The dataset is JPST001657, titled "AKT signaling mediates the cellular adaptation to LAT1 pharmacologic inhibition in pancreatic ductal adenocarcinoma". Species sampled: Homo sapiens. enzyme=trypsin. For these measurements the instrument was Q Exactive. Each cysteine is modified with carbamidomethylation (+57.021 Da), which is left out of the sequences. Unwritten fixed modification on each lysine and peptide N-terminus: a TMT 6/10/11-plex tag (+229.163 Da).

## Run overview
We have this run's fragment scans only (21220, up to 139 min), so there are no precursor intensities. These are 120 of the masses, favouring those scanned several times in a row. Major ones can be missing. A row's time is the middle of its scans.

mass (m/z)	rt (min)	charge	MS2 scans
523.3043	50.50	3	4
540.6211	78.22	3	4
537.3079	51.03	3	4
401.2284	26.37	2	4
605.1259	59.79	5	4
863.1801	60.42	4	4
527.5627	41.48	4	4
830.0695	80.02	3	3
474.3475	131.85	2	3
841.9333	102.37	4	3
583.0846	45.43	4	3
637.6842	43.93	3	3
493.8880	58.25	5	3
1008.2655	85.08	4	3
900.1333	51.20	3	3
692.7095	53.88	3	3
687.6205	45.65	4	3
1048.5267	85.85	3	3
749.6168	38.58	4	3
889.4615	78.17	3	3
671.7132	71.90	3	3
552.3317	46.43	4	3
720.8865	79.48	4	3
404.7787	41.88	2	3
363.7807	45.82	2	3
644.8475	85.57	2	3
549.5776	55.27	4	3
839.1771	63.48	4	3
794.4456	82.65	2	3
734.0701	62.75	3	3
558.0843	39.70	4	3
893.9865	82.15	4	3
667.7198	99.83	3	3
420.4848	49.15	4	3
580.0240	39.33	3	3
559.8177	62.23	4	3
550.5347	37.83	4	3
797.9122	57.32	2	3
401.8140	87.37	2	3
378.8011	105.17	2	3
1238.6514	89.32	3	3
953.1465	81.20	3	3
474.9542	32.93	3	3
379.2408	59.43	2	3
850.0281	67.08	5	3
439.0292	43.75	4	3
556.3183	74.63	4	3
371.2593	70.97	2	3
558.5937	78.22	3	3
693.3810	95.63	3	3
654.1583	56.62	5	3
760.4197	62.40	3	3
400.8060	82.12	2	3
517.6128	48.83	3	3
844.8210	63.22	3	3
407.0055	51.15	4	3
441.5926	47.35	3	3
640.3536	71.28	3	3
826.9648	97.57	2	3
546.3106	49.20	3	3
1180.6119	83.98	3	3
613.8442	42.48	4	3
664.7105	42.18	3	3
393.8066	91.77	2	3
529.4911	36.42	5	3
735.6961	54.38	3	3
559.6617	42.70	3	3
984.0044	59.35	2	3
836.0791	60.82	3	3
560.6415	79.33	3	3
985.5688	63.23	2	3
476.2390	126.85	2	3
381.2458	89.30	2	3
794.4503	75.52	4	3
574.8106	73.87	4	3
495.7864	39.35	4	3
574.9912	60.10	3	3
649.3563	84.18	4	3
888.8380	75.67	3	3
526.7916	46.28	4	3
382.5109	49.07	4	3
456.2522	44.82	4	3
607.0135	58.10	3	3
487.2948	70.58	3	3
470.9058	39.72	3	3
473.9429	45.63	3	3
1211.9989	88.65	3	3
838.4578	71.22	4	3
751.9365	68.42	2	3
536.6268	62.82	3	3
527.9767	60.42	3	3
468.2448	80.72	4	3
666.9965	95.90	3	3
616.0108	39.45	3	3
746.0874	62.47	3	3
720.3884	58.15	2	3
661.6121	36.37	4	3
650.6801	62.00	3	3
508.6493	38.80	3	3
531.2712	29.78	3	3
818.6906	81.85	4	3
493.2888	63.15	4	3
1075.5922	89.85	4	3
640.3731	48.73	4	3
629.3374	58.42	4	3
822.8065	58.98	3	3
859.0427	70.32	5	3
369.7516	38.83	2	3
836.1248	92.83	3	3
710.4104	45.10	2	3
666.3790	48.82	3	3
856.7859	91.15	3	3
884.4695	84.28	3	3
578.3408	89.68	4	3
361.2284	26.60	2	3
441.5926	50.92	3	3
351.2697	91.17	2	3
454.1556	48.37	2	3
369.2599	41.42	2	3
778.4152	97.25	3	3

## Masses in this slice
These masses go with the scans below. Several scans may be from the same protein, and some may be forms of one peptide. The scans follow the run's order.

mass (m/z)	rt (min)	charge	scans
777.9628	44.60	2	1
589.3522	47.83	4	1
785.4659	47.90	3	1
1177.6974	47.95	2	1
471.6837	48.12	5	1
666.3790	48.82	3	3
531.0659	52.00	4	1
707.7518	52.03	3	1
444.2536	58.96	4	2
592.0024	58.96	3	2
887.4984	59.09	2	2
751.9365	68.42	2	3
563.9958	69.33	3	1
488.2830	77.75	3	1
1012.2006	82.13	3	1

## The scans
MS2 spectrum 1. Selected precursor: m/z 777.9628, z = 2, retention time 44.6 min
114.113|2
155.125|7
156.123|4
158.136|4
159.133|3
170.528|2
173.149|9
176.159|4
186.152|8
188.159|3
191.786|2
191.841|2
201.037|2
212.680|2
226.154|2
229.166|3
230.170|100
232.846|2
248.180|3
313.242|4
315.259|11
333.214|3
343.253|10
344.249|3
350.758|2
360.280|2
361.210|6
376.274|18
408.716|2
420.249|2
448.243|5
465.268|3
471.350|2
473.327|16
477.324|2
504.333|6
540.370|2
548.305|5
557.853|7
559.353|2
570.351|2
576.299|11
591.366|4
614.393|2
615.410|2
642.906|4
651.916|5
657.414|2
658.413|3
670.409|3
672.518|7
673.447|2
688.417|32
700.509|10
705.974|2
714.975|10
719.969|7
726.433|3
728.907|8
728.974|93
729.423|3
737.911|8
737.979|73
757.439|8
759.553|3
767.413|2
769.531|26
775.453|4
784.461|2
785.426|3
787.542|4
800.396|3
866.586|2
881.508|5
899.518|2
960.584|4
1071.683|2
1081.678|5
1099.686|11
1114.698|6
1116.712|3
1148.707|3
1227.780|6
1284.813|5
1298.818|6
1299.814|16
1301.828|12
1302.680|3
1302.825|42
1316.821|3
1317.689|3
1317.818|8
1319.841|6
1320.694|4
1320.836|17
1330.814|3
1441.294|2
ID: LKS(+79.97)PSQK
Reliability: 99%
Fragment annotation: 376.27 = y1; 504.33 = y2; 591.37 = y3; 688.42 = y4; 343.25 = b1; 700.51 = b2; 670.41 = y4-18; 757.44 = y5-98; 1114.70 = y6-98; 557.85 = y6-98^2; 769.53 = b3-98; 866.59 = b4-98; 1081.68 = b6-98; 315.26 = a1; 672.52 = a2; 728.97 = p-98^2; 230.17 = tag ion

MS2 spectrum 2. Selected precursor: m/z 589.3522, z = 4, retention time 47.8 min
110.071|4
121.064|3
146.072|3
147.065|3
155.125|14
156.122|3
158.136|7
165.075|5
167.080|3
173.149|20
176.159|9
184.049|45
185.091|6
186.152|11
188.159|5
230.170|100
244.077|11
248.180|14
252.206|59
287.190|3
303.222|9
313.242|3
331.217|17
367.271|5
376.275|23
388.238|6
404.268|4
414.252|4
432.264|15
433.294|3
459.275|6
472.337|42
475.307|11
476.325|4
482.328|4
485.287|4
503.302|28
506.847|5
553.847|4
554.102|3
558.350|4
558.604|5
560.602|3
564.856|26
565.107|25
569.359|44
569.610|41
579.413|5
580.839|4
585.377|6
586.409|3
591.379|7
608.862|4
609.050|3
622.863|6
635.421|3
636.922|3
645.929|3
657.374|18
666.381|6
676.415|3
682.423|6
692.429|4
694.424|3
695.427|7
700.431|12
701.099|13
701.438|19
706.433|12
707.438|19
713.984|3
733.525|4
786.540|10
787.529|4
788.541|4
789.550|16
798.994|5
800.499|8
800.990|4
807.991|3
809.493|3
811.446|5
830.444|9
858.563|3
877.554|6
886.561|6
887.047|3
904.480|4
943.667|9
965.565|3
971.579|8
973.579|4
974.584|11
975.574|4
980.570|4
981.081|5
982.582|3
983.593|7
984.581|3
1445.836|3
ID: TTAPTEGKS(+79.97)PLKK
Reliability: 99%
Fragment annotation: 376.28 = y1; 733.53 = y2; 367.27 = y2^2; 943.67 = y4; 472.34 = y4^2; 331.22 = b1; 432.26 = b2; 503.30 = b3; 830.44 = b6; 622.86 = b8^2; 506.85 = y5-98^2; 713.98 = y7-98^2; 877.55 = y10-98^2; 414.25 = b2-18; 485.29 = b3-18; 657.37 = b9-98^2; 303.22 = a1; 404.27 = a2; 475.31 = a3; 564.86 = p-98^4; 230.17 = tag ion; 565.11 = p-98^4 13C

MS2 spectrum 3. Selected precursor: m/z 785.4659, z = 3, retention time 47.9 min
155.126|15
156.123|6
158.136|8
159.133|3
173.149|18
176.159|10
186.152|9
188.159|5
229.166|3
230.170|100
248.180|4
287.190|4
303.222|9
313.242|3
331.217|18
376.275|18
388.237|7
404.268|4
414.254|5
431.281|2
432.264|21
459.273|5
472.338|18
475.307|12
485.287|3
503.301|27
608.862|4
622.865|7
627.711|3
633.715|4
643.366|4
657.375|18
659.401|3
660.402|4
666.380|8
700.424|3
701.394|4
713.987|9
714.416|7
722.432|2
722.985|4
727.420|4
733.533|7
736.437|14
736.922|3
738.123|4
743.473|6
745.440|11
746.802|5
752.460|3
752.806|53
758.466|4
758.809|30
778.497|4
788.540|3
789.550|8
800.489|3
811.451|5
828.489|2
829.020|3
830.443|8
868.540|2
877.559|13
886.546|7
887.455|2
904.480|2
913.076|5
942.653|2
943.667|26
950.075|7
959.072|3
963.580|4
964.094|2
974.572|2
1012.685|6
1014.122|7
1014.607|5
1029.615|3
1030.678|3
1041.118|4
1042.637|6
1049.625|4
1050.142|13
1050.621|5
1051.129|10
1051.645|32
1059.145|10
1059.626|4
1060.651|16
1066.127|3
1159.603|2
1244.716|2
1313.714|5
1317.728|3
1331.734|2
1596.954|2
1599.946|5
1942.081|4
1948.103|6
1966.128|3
The same neutral mass as scan 2, in a different charge state and at about the same time. Shared peaks include that scan's b2, b3, b6, b8^2, y1, y2, y4 and y4^2.
ID: TTAPTEGKS(+79.97)PLKK
Reliability: 99%
Fragment annotation: 376.28 = y1; 733.53 = y2; 943.67 = y4; 472.34 = y4^2; 331.22 = b1; 432.26 = b2; 503.30 = b3; 701.39 = b5; 830.44 = b6; 1244.72 = b8; 622.87 = b8^2; 1012.69 = y5-98; 713.99 = y7-98^2; 877.56 = y10-98^2; 913.08 = y11-98^2; 414.25 = b2-18; 485.29 = b3-18; 657.38 = b9-98^2; 303.22 = a1; 404.27 = a2; 475.31 = a3; 752.81 = p-98^3; 230.17 = tag ion

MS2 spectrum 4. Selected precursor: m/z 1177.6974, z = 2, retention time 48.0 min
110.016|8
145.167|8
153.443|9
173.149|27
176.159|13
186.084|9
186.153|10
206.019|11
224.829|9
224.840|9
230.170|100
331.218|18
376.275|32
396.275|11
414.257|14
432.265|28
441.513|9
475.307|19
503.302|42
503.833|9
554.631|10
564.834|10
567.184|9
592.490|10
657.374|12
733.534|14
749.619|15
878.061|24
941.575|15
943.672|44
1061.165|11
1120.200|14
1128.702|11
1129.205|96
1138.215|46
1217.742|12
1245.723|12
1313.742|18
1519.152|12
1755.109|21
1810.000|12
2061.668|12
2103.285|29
The same neutral mass as scan 2, in a different charge state and at about the same time. The peaks in common include that scan's b1, b2, b3, y1, y2 and y4.
ID: TTAPTEGKS(+79.97)PLKK
Reliability: 95%
Fragment annotation: 376.28 = y1; 733.53 = y2; 943.67 = y4; 331.22 = b1; 432.27 = b2; 503.30 = b3; 414.26 = b2-18; 1313.74 = b9-98; 657.37 = b9-98^2; 475.31 = a3; 1128.70 = p-98^2; 230.17 = tag ion

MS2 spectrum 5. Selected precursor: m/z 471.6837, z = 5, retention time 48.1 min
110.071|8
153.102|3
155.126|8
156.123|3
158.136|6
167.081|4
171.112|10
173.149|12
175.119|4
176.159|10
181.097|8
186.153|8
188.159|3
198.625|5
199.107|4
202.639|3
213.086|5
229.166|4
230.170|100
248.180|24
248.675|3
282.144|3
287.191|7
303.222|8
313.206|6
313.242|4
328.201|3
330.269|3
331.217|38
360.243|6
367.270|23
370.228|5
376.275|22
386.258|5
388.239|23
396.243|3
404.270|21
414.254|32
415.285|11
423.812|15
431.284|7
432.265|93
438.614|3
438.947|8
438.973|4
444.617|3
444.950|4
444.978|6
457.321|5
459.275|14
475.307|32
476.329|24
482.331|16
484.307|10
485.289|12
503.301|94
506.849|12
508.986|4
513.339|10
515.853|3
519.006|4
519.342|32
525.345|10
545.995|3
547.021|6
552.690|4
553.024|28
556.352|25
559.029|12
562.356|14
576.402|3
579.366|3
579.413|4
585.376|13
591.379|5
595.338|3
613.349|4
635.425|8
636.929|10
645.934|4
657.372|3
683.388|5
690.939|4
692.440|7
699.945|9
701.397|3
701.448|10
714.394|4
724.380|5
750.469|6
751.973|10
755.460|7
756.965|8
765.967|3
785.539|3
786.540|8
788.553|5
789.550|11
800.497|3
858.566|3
Same neutral mass as scan 4, at another charge and at about the same time. Shared peaks include that scan's b1, b2, b3 and y1.
ID: TTAPTEGKS(+79.97)PLKK
Reliability: 85%
Also possible: TTAPT(+79.97)EGKSPLKK, probability 10%
These differ only in where the modification sits.
Fragment annotation for the leading candidate: 376.28 = y1; 367.27 = y2^2; 423.81 = y3^2; 508.99 = y7^3; 331.22 = b1; 432.27 = b2; 503.30 = b3; 701.40 = b5; 506.85 = y5-98^2; 414.25 = b2-18; 485.29 = b3-18; 683.39 = b5-18; 657.37 = b9-98^2; 303.22 = a1; 404.27 = a2; 475.31 = a3; 230.17 = tag ion

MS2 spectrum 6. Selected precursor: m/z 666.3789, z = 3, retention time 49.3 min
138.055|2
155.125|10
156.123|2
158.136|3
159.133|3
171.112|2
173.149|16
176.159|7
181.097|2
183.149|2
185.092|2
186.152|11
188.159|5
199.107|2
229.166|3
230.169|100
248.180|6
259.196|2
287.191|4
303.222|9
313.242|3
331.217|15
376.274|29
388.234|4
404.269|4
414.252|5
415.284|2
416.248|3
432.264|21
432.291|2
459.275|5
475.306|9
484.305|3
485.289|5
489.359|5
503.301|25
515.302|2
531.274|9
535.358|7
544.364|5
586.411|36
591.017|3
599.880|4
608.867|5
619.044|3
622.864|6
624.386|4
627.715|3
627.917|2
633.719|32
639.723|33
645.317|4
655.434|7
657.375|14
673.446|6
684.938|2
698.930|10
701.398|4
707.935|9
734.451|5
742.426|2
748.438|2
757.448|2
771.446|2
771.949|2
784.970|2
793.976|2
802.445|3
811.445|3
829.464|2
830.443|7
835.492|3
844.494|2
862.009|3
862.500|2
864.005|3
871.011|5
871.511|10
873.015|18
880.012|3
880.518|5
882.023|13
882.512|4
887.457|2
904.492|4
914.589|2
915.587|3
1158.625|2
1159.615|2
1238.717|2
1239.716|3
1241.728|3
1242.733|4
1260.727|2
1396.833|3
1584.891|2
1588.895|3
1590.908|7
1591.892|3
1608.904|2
Relative to scan 3, the neutral mass is about 357.26 Da lighter. Shared peaks include that scan's b1, b2, b3, b5, b6, b8^2 and y1. Moved by the same mass: that scan's b8 to 887.46 (b7 here), y4 to 586.41 (y3 here).
ID: TTAPTEGKS(+79.97)PLK
Reliability: 99%
Fragment annotation: 376.27 = y1; 489.36 = y2; 586.41 = y3; 331.22 = b1; 432.26 = b2; 503.30 = b3; 701.40 = b5; 830.44 = b6; 887.46 = b7; 622.86 = b8^2; 655.43 = y4-98; 535.36 = y6-98^2; 599.88 = y7-98^2; 698.93 = y9-98^2; 734.45 = y10-98^2; 784.97 = y11-98^2; 414.25 = b2-18; 485.29 = b3-18; 657.38 = b9-98^2; 303.22 = a1; 404.27 = a2; 475.31 = a3; 802.45 = a6; 633.72 = p-98^3; 742.43 = internal PTEGK; 230.17 = tag ion

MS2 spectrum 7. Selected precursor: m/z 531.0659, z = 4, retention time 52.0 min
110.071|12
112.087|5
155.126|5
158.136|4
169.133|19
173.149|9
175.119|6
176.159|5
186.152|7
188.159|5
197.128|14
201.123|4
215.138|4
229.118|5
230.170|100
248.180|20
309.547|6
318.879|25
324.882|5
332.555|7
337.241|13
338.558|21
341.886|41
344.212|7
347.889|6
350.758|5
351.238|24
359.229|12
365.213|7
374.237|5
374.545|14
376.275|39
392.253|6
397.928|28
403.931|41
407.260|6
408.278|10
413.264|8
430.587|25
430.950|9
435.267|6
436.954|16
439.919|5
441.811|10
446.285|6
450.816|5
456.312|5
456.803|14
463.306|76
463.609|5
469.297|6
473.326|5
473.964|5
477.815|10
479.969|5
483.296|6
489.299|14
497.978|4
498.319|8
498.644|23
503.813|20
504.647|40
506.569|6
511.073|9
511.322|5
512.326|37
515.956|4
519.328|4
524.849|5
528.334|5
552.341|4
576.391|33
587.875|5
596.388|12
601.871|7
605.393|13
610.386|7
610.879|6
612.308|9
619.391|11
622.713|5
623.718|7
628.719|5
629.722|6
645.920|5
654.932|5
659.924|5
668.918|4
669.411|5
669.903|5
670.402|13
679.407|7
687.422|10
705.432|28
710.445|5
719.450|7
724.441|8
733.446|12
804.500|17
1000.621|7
ID: NKPRS(+79.97)PVVELSK
Reliability: 99%
Fragment annotation: 376.28 = y1; 463.31 = y2; 576.39 = y3; 705.43 = y4; 804.50 = y5; 1000.62 = y7; 344.21 = b1; 351.24 = b2^2; 477.82 = b4^2; 318.88 = b4^3; 374.55 = b5^3; 439.92 = b7^3; 515.96 = b9^3; 687.42 = y4-18; 469.30 = b4-17^2; 512.33 = b5-98^2; 610.39 = b7-98^2; 659.92 = b8-98^2; 724.44 = b9-98^2; 506.57 = p-98^4; 112.09 = imm R-17; 230.17 = tag ion

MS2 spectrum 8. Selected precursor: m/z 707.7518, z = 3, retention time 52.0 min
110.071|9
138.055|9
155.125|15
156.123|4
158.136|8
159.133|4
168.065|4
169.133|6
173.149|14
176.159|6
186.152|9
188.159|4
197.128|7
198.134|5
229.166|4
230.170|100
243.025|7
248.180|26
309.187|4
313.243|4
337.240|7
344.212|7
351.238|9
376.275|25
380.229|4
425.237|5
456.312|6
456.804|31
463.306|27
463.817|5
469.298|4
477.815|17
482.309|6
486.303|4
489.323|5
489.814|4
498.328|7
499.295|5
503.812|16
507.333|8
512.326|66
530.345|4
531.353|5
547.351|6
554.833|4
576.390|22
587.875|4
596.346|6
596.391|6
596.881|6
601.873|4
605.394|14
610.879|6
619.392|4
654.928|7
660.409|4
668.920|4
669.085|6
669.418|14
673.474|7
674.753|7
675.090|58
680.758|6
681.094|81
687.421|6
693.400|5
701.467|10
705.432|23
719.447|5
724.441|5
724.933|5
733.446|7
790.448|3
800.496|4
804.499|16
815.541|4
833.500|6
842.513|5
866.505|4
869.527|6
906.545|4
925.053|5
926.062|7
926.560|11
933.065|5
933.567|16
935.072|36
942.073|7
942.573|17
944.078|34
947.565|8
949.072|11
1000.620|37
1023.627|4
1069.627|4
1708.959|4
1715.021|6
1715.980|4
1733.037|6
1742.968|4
The same neutral mass as scan 7, in a different charge state and at about the same time. The peaks in common include scan 7's b2^2, b4^2, y1, y2, y3, y4, y5 and y7.
ID: NKPRS(+79.97)PVVELSK
Reliability: 99%
Fragment annotation: 376.28 = y1; 463.31 = y2; 576.39 = y3; 705.43 = y4; 804.50 = y5; 1000.62 = y7; 344.21 = b1; 701.47 = b2; 351.24 = b2^2; 477.82 = b4^2; 687.42 = y4-18; 469.30 = b4-17^2; 512.33 = b5-98^2; 724.44 = b9-98^2; 673.47 = a2; 675.09 = p-98^3; 425.24 = internal PVVE; 230.17 = tag ion

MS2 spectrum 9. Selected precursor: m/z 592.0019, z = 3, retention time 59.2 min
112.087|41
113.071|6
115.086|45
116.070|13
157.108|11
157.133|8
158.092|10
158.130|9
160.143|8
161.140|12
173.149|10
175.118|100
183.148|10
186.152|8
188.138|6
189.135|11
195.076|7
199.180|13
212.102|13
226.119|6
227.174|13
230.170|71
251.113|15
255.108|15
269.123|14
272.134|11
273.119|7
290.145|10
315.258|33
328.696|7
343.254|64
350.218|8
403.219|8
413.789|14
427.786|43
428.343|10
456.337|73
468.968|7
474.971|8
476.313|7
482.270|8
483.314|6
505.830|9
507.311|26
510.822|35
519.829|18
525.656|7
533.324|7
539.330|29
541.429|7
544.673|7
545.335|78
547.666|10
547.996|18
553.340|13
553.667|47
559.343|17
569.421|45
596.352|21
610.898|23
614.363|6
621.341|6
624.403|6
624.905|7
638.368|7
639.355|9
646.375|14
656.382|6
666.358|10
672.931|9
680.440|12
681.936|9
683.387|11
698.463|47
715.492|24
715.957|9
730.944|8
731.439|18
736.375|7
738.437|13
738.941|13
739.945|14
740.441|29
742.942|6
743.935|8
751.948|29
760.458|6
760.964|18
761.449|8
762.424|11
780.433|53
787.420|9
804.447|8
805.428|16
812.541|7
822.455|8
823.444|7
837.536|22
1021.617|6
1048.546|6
ID: LLLERPS(+79.97)PIRDR
Reliability: 99%
Fragment annotation: 175.12 = y1; 290.15 = y2; 656.38 = y5; 328.70 = y5^2; 343.25 = b1; 456.34 = b2; 569.42 = b3; 698.46 = b4; 427.79 = b5^2; 476.31 = b6^2; 157.11 = y1-18; 158.09 = y1-17; 272.13 = y2-18; 273.12 = y2-17; 638.37 = y5-18; 639.36 = y5-17; 822.46 = y7-98; 837.54 = b5-17; 510.82 = b7-98^2; 315.26 = a1; 428.34 = a2; 541.43 = a3; 559.34 = p-98^3; 482.27 = internal PIRD; 112.09 = imm R-17; 230.17 = tag ion

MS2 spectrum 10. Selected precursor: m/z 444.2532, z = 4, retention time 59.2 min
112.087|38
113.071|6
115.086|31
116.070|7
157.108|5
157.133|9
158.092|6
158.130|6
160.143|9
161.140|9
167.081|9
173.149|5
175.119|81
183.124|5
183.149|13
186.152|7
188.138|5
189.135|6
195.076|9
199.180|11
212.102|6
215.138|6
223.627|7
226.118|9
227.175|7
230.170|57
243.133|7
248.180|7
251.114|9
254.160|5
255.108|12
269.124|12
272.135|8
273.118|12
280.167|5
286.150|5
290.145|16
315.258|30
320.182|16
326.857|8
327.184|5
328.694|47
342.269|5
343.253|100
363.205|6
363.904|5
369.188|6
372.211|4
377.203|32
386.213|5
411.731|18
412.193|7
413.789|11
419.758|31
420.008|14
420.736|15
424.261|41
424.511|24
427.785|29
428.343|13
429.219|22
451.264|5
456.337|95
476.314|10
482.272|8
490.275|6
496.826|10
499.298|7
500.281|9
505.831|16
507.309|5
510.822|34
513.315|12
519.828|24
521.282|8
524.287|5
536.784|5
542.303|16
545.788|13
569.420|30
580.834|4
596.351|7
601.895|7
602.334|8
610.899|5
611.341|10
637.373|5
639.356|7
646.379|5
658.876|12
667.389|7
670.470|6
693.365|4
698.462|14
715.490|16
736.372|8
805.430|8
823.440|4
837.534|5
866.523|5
Same neutral mass as scan 9, at another charge and at about the same time. Recurring here: scan 9's b2, b3, b4, b5^2, b6^2, y1, y2 and y5^2.
ID: LLLERPS(+79.97)PIRDR
Reliability: 99%
Fragment annotation: 175.12 = y1; 290.15 = y2; 223.63 = y3^2; 280.17 = y4^2; 328.69 = y5^2; 412.19 = y6^2; 343.25 = b1; 456.34 = b2; 569.42 = b3; 698.46 = b4; 427.79 = b5^2; 476.31 = b6^2; 157.11 = y1-18; 158.09 = y1-17; 272.14 = y2-18; 273.12 = y2-17; 429.22 = y3-17; 542.30 = y4-17; 639.36 = y5-17; 320.18 = y5-17^2; 363.21 = y6-98^2; 411.73 = y7-98^2; 667.39 = y11-98^2; 837.53 = b5-17; 510.82 = b7-98^2; 315.26 = a1; 428.34 = a2; 670.47 = a4; 419.76 = p-98^4; 199.18 = internal LL-28; 215.14 = internal LE-28; 227.18 = internal LL; 243.13 = internal LE; 254.16 = internal RP; 286.15 = internal ER; 482.27 = internal PIRD; 112.09 = imm R-17; 230.17 = tag ion; 420.01 = p-98^4 13C

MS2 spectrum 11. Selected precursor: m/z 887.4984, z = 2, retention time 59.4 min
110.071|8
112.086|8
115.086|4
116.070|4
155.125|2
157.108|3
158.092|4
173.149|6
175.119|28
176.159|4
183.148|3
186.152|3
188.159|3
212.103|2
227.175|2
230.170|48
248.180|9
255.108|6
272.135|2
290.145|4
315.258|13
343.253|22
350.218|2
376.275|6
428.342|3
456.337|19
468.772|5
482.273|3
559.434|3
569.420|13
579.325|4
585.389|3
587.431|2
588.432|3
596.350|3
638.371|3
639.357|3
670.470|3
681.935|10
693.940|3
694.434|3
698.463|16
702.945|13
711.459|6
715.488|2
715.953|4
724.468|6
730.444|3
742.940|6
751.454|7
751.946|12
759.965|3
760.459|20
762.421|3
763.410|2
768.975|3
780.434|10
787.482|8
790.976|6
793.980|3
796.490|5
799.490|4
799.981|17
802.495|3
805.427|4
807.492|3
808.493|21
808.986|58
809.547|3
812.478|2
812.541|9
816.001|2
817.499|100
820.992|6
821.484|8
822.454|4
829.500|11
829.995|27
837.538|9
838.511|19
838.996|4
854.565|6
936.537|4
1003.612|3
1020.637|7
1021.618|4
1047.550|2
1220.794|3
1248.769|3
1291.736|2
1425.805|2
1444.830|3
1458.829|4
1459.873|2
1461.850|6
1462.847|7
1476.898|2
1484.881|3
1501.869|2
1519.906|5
Same neutral mass as scan 10, at another charge and at about the same time. Shared peaks include that scan's b1, b2, b3, b4, y1 and y2.
ID: LLLERPS(+79.97)PIRDR
Reliability: 99%
Fragment annotation: 175.12 = y1; 290.15 = y2; 343.25 = b1; 456.34 = b2; 569.42 = b3; 698.46 = b4; 854.57 = b5; 157.11 = y1-18; 158.09 = y1-17; 272.14 = y2-18; 638.37 = y5-18; 639.36 = y5-17; 822.45 = y7-98; 837.54 = b5-17; 1020.64 = b7-98; 693.94 = b10-98^2; 751.45 = b11-98^2; 315.26 = a1; 428.34 = a2; 670.47 = a4; 838.51 = p-98^2; 482.27 = internal PIRD; 112.09 = imm R-17; 230.17 = tag ion

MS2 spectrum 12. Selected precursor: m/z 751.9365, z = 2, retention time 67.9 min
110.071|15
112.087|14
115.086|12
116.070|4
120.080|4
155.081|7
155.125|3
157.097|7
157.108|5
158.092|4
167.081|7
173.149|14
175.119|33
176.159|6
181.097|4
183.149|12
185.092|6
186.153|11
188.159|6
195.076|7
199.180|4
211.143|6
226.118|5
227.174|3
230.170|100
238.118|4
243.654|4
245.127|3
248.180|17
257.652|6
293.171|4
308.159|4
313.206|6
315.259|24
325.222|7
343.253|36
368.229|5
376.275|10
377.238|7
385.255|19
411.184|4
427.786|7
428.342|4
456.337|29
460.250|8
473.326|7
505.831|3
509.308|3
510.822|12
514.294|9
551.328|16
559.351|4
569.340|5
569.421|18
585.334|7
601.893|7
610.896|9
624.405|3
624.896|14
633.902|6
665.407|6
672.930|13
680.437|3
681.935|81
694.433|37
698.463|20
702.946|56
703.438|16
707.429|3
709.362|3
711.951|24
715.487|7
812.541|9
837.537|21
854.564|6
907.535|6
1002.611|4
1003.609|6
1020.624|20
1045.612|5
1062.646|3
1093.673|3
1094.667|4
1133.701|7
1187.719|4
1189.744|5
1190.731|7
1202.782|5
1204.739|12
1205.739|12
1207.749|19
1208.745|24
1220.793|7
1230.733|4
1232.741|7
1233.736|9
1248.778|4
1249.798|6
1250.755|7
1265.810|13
Relative to scan 11, this peptide measures about 271.12 Da lighter. Recurring here: that scan's b1, b2, b3, b4, b5 and y1.
ID: LLLERPS(+79.97)PIR
Reliability: 99%
Fragment annotation: 175.12 = y1; 385.26 = y3; 343.25 = b1; 456.34 = b2; 569.42 = b3; 698.46 = b4; 854.56 = b5; 427.79 = b5^2; 157.11 = y1-18; 158.09 = y1-17; 368.23 = y3-17; 551.33 = y5-98; 707.43 = y6-98; 1062.65 = y9-98; 837.54 = b5-17; 510.82 = b7-98^2; 559.35 = b8-98^2; 315.26 = a1; 428.34 = a2; 702.95 = p-98^2; 112.09 = imm R-17; 230.17 = tag ion

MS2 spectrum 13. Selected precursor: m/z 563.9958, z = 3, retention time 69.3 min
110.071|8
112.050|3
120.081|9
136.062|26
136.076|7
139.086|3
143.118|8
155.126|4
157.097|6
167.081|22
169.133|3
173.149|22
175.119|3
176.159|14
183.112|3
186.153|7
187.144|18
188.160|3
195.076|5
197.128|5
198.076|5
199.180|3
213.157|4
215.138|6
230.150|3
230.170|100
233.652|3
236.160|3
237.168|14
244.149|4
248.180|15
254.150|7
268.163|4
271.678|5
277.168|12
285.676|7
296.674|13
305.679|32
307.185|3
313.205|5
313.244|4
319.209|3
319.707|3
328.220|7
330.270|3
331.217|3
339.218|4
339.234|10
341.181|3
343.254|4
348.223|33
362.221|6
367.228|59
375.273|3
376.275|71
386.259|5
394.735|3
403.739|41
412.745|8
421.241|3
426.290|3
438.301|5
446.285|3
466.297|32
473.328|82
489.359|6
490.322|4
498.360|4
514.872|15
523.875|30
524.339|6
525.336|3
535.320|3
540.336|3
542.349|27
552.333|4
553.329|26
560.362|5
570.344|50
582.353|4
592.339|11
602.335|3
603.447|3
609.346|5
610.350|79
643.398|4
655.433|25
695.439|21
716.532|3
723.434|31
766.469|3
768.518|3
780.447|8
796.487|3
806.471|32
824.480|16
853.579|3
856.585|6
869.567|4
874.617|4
ID: HVSGITLLS(+79.97)PK
Reliability: 99%
Fragment annotation: 376.28 = y1; 473.33 = y2; 237.17 = y2^2; 367.23 = b1; 466.30 = b2; 233.65 = b2^2; 553.33 = b3; 277.17 = b3^2; 610.35 = b4; 305.68 = b4^2; 723.43 = b5; 362.22 = b5^2; 824.48 = b6; 412.75 = b6^2; 542.35 = y3-98; 271.68 = y3-98^2; 655.43 = y4-98; 328.22 = y4-98^2; 768.52 = y5-98; 869.57 = y6-98; 535.32 = b3-18; 268.16 = b3-18^2; 592.34 = b4-18; 296.67 = b4-18^2; 806.47 = b6-18; 403.74 = b6-18^2; 339.23 = a1; 438.30 = a2; 525.34 = a3; 582.35 = a4; 695.44 = a5; 796.49 = a6; 187.14 = internal IT-28; 197.13 = internal IT-18; 215.14 = internal IT; 110.07 = imm H; 230.17 = tag ion

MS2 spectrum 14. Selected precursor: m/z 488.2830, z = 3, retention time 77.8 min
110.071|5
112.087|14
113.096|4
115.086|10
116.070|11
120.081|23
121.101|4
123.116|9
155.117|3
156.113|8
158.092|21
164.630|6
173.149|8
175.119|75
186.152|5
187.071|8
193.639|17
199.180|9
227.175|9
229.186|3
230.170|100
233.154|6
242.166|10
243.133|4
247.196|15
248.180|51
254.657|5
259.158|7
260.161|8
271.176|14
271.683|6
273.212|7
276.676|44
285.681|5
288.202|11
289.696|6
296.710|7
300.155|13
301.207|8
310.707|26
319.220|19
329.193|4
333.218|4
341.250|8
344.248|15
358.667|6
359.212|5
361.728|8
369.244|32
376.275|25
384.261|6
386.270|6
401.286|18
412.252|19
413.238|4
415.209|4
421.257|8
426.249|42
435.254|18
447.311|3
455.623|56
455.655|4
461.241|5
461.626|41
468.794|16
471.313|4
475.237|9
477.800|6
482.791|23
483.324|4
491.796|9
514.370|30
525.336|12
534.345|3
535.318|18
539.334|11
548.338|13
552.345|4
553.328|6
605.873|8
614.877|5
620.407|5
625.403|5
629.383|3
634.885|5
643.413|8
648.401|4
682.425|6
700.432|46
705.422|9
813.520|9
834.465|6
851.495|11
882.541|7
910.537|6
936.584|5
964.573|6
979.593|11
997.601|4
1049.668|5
ID: RPS(+79.97)LGELLLR
Reliability: 99%
Fragment annotation: 175.12 = y1; 288.20 = y2; 401.29 = y3; 514.37 = y4; 643.41 = y5; 700.43 = y6; 813.52 = y7; 386.27 = b1; 193.64 = b1^2; 483.32 = b2; 242.17 = b2^2; 475.24 = b6^2; 158.09 = y1-17; 271.18 = y2-17; 384.26 = y3-17; 625.40 = y5-18; 682.43 = y6-18; 882.54 = y8-98; 979.59 = y9-98; 552.35 = b3-98; 276.68 = b3-98^2; 333.22 = b4-98^2; 361.73 = b5-98^2; 851.50 = b6-98; 426.25 = b6-98^2; 964.57 = b7-98; 482.79 = b7-98^2; 539.33 = b8-98^2; 455.62 = p-98^3; 300.16 = internal LGE; 413.24 = internal LGEL; 112.09 = imm R-17; 230.17 = tag ion

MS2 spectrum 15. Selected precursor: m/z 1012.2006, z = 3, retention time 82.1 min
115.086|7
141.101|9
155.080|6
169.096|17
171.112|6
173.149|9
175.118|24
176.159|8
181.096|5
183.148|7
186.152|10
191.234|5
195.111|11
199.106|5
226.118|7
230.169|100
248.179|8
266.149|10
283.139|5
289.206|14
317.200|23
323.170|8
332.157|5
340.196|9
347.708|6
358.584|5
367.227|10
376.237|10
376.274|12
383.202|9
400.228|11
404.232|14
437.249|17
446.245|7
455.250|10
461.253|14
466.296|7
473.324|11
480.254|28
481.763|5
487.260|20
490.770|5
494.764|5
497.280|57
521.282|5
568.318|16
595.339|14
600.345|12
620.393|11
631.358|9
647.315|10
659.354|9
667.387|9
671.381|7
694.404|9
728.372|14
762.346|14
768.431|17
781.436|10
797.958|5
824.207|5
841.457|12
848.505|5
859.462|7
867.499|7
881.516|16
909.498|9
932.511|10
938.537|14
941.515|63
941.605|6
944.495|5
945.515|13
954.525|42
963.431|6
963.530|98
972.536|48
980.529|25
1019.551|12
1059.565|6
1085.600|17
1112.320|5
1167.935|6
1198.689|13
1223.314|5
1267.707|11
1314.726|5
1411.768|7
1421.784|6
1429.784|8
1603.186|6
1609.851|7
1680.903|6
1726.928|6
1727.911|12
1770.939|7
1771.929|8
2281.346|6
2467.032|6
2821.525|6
ID: HVEVSQAPLPPAPAY(+79.97)LSSPLALPSQR
Reliability: 45%
Also possible: HVEVSQAPLPPAPAYLSS(+79.97)PLALPSQR, probability 35%; HVEVSQAPLPPAPAYLS(+79.97)SPLALPSQR, probability 10%
These differ only in where the modification sits.
Fragment annotation for the leading candidate: 175.12 = y1; 487.26 = y4; 600.35 = y5; 671.38 = y6; 881.52 = y8; 367.23 = b1; 466.30 = b2; 595.34 = b3; 694.40 = b4; 347.71 = b4^2; 781.44 = b5; 909.50 = b6; 455.25 = b6^2; 980.53 = b7; 490.77 = b7^2; 446.25 = b6-18^2; 481.76 = b7-18^2; 1059.57 = b8-18; 230.17 = tag ion

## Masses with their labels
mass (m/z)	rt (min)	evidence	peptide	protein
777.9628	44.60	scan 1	LKS(+79.97)PSQK	RBM15
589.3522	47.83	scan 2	TTAPTEGKS(+79.97)PLKK	RBM15
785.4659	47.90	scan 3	TTAPTEGKS(+79.97)PLKK	RBM15
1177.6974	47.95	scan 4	TTAPTEGKS(+79.97)PLKK	RBM15
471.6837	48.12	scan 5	TTAPTEGKS(+79.97)PLKK (site uncertain)	RBM15
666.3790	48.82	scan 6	TTAPTEGKS(+79.97)PLK	RBM15
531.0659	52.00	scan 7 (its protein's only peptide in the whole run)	NKPRS(+79.97)PVVELSK	GRK2 (rests on one peptide)
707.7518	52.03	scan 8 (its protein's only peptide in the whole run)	NKPRS(+79.97)PVVELSK	GRK2 (rests on one peptide)
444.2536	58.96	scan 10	LLLERPS(+79.97)PIRDR	RBM15
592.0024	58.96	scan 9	LLLERPS(+79.97)PIRDR	RBM15
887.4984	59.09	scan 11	LLLERPS(+79.97)PIRDR	RBM15
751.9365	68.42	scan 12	LLLERPS(+79.97)PIR	RBM15
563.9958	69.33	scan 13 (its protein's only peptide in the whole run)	HVSGITLLS(+79.97)PK	CFAP97 (rests on one peptide)
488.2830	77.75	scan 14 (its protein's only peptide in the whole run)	RPS(+79.97)LGELLLR	FHIP1B (rests on one peptide)
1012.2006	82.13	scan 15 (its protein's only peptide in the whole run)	HVEVSQAPLPPAPAY(+79.97)LSSPLALPSQR (site uncertain)	IKBKG (rests on one peptide)

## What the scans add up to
- Scans 1, 2, 3, 4, 5, 6, 9, 10, 11 and 12: 5 peptides of RNA-binding protein 15 (RBM15, Q96T37). These scans cover residues 694-705, 733-745 and 763-769 of its 977 residues.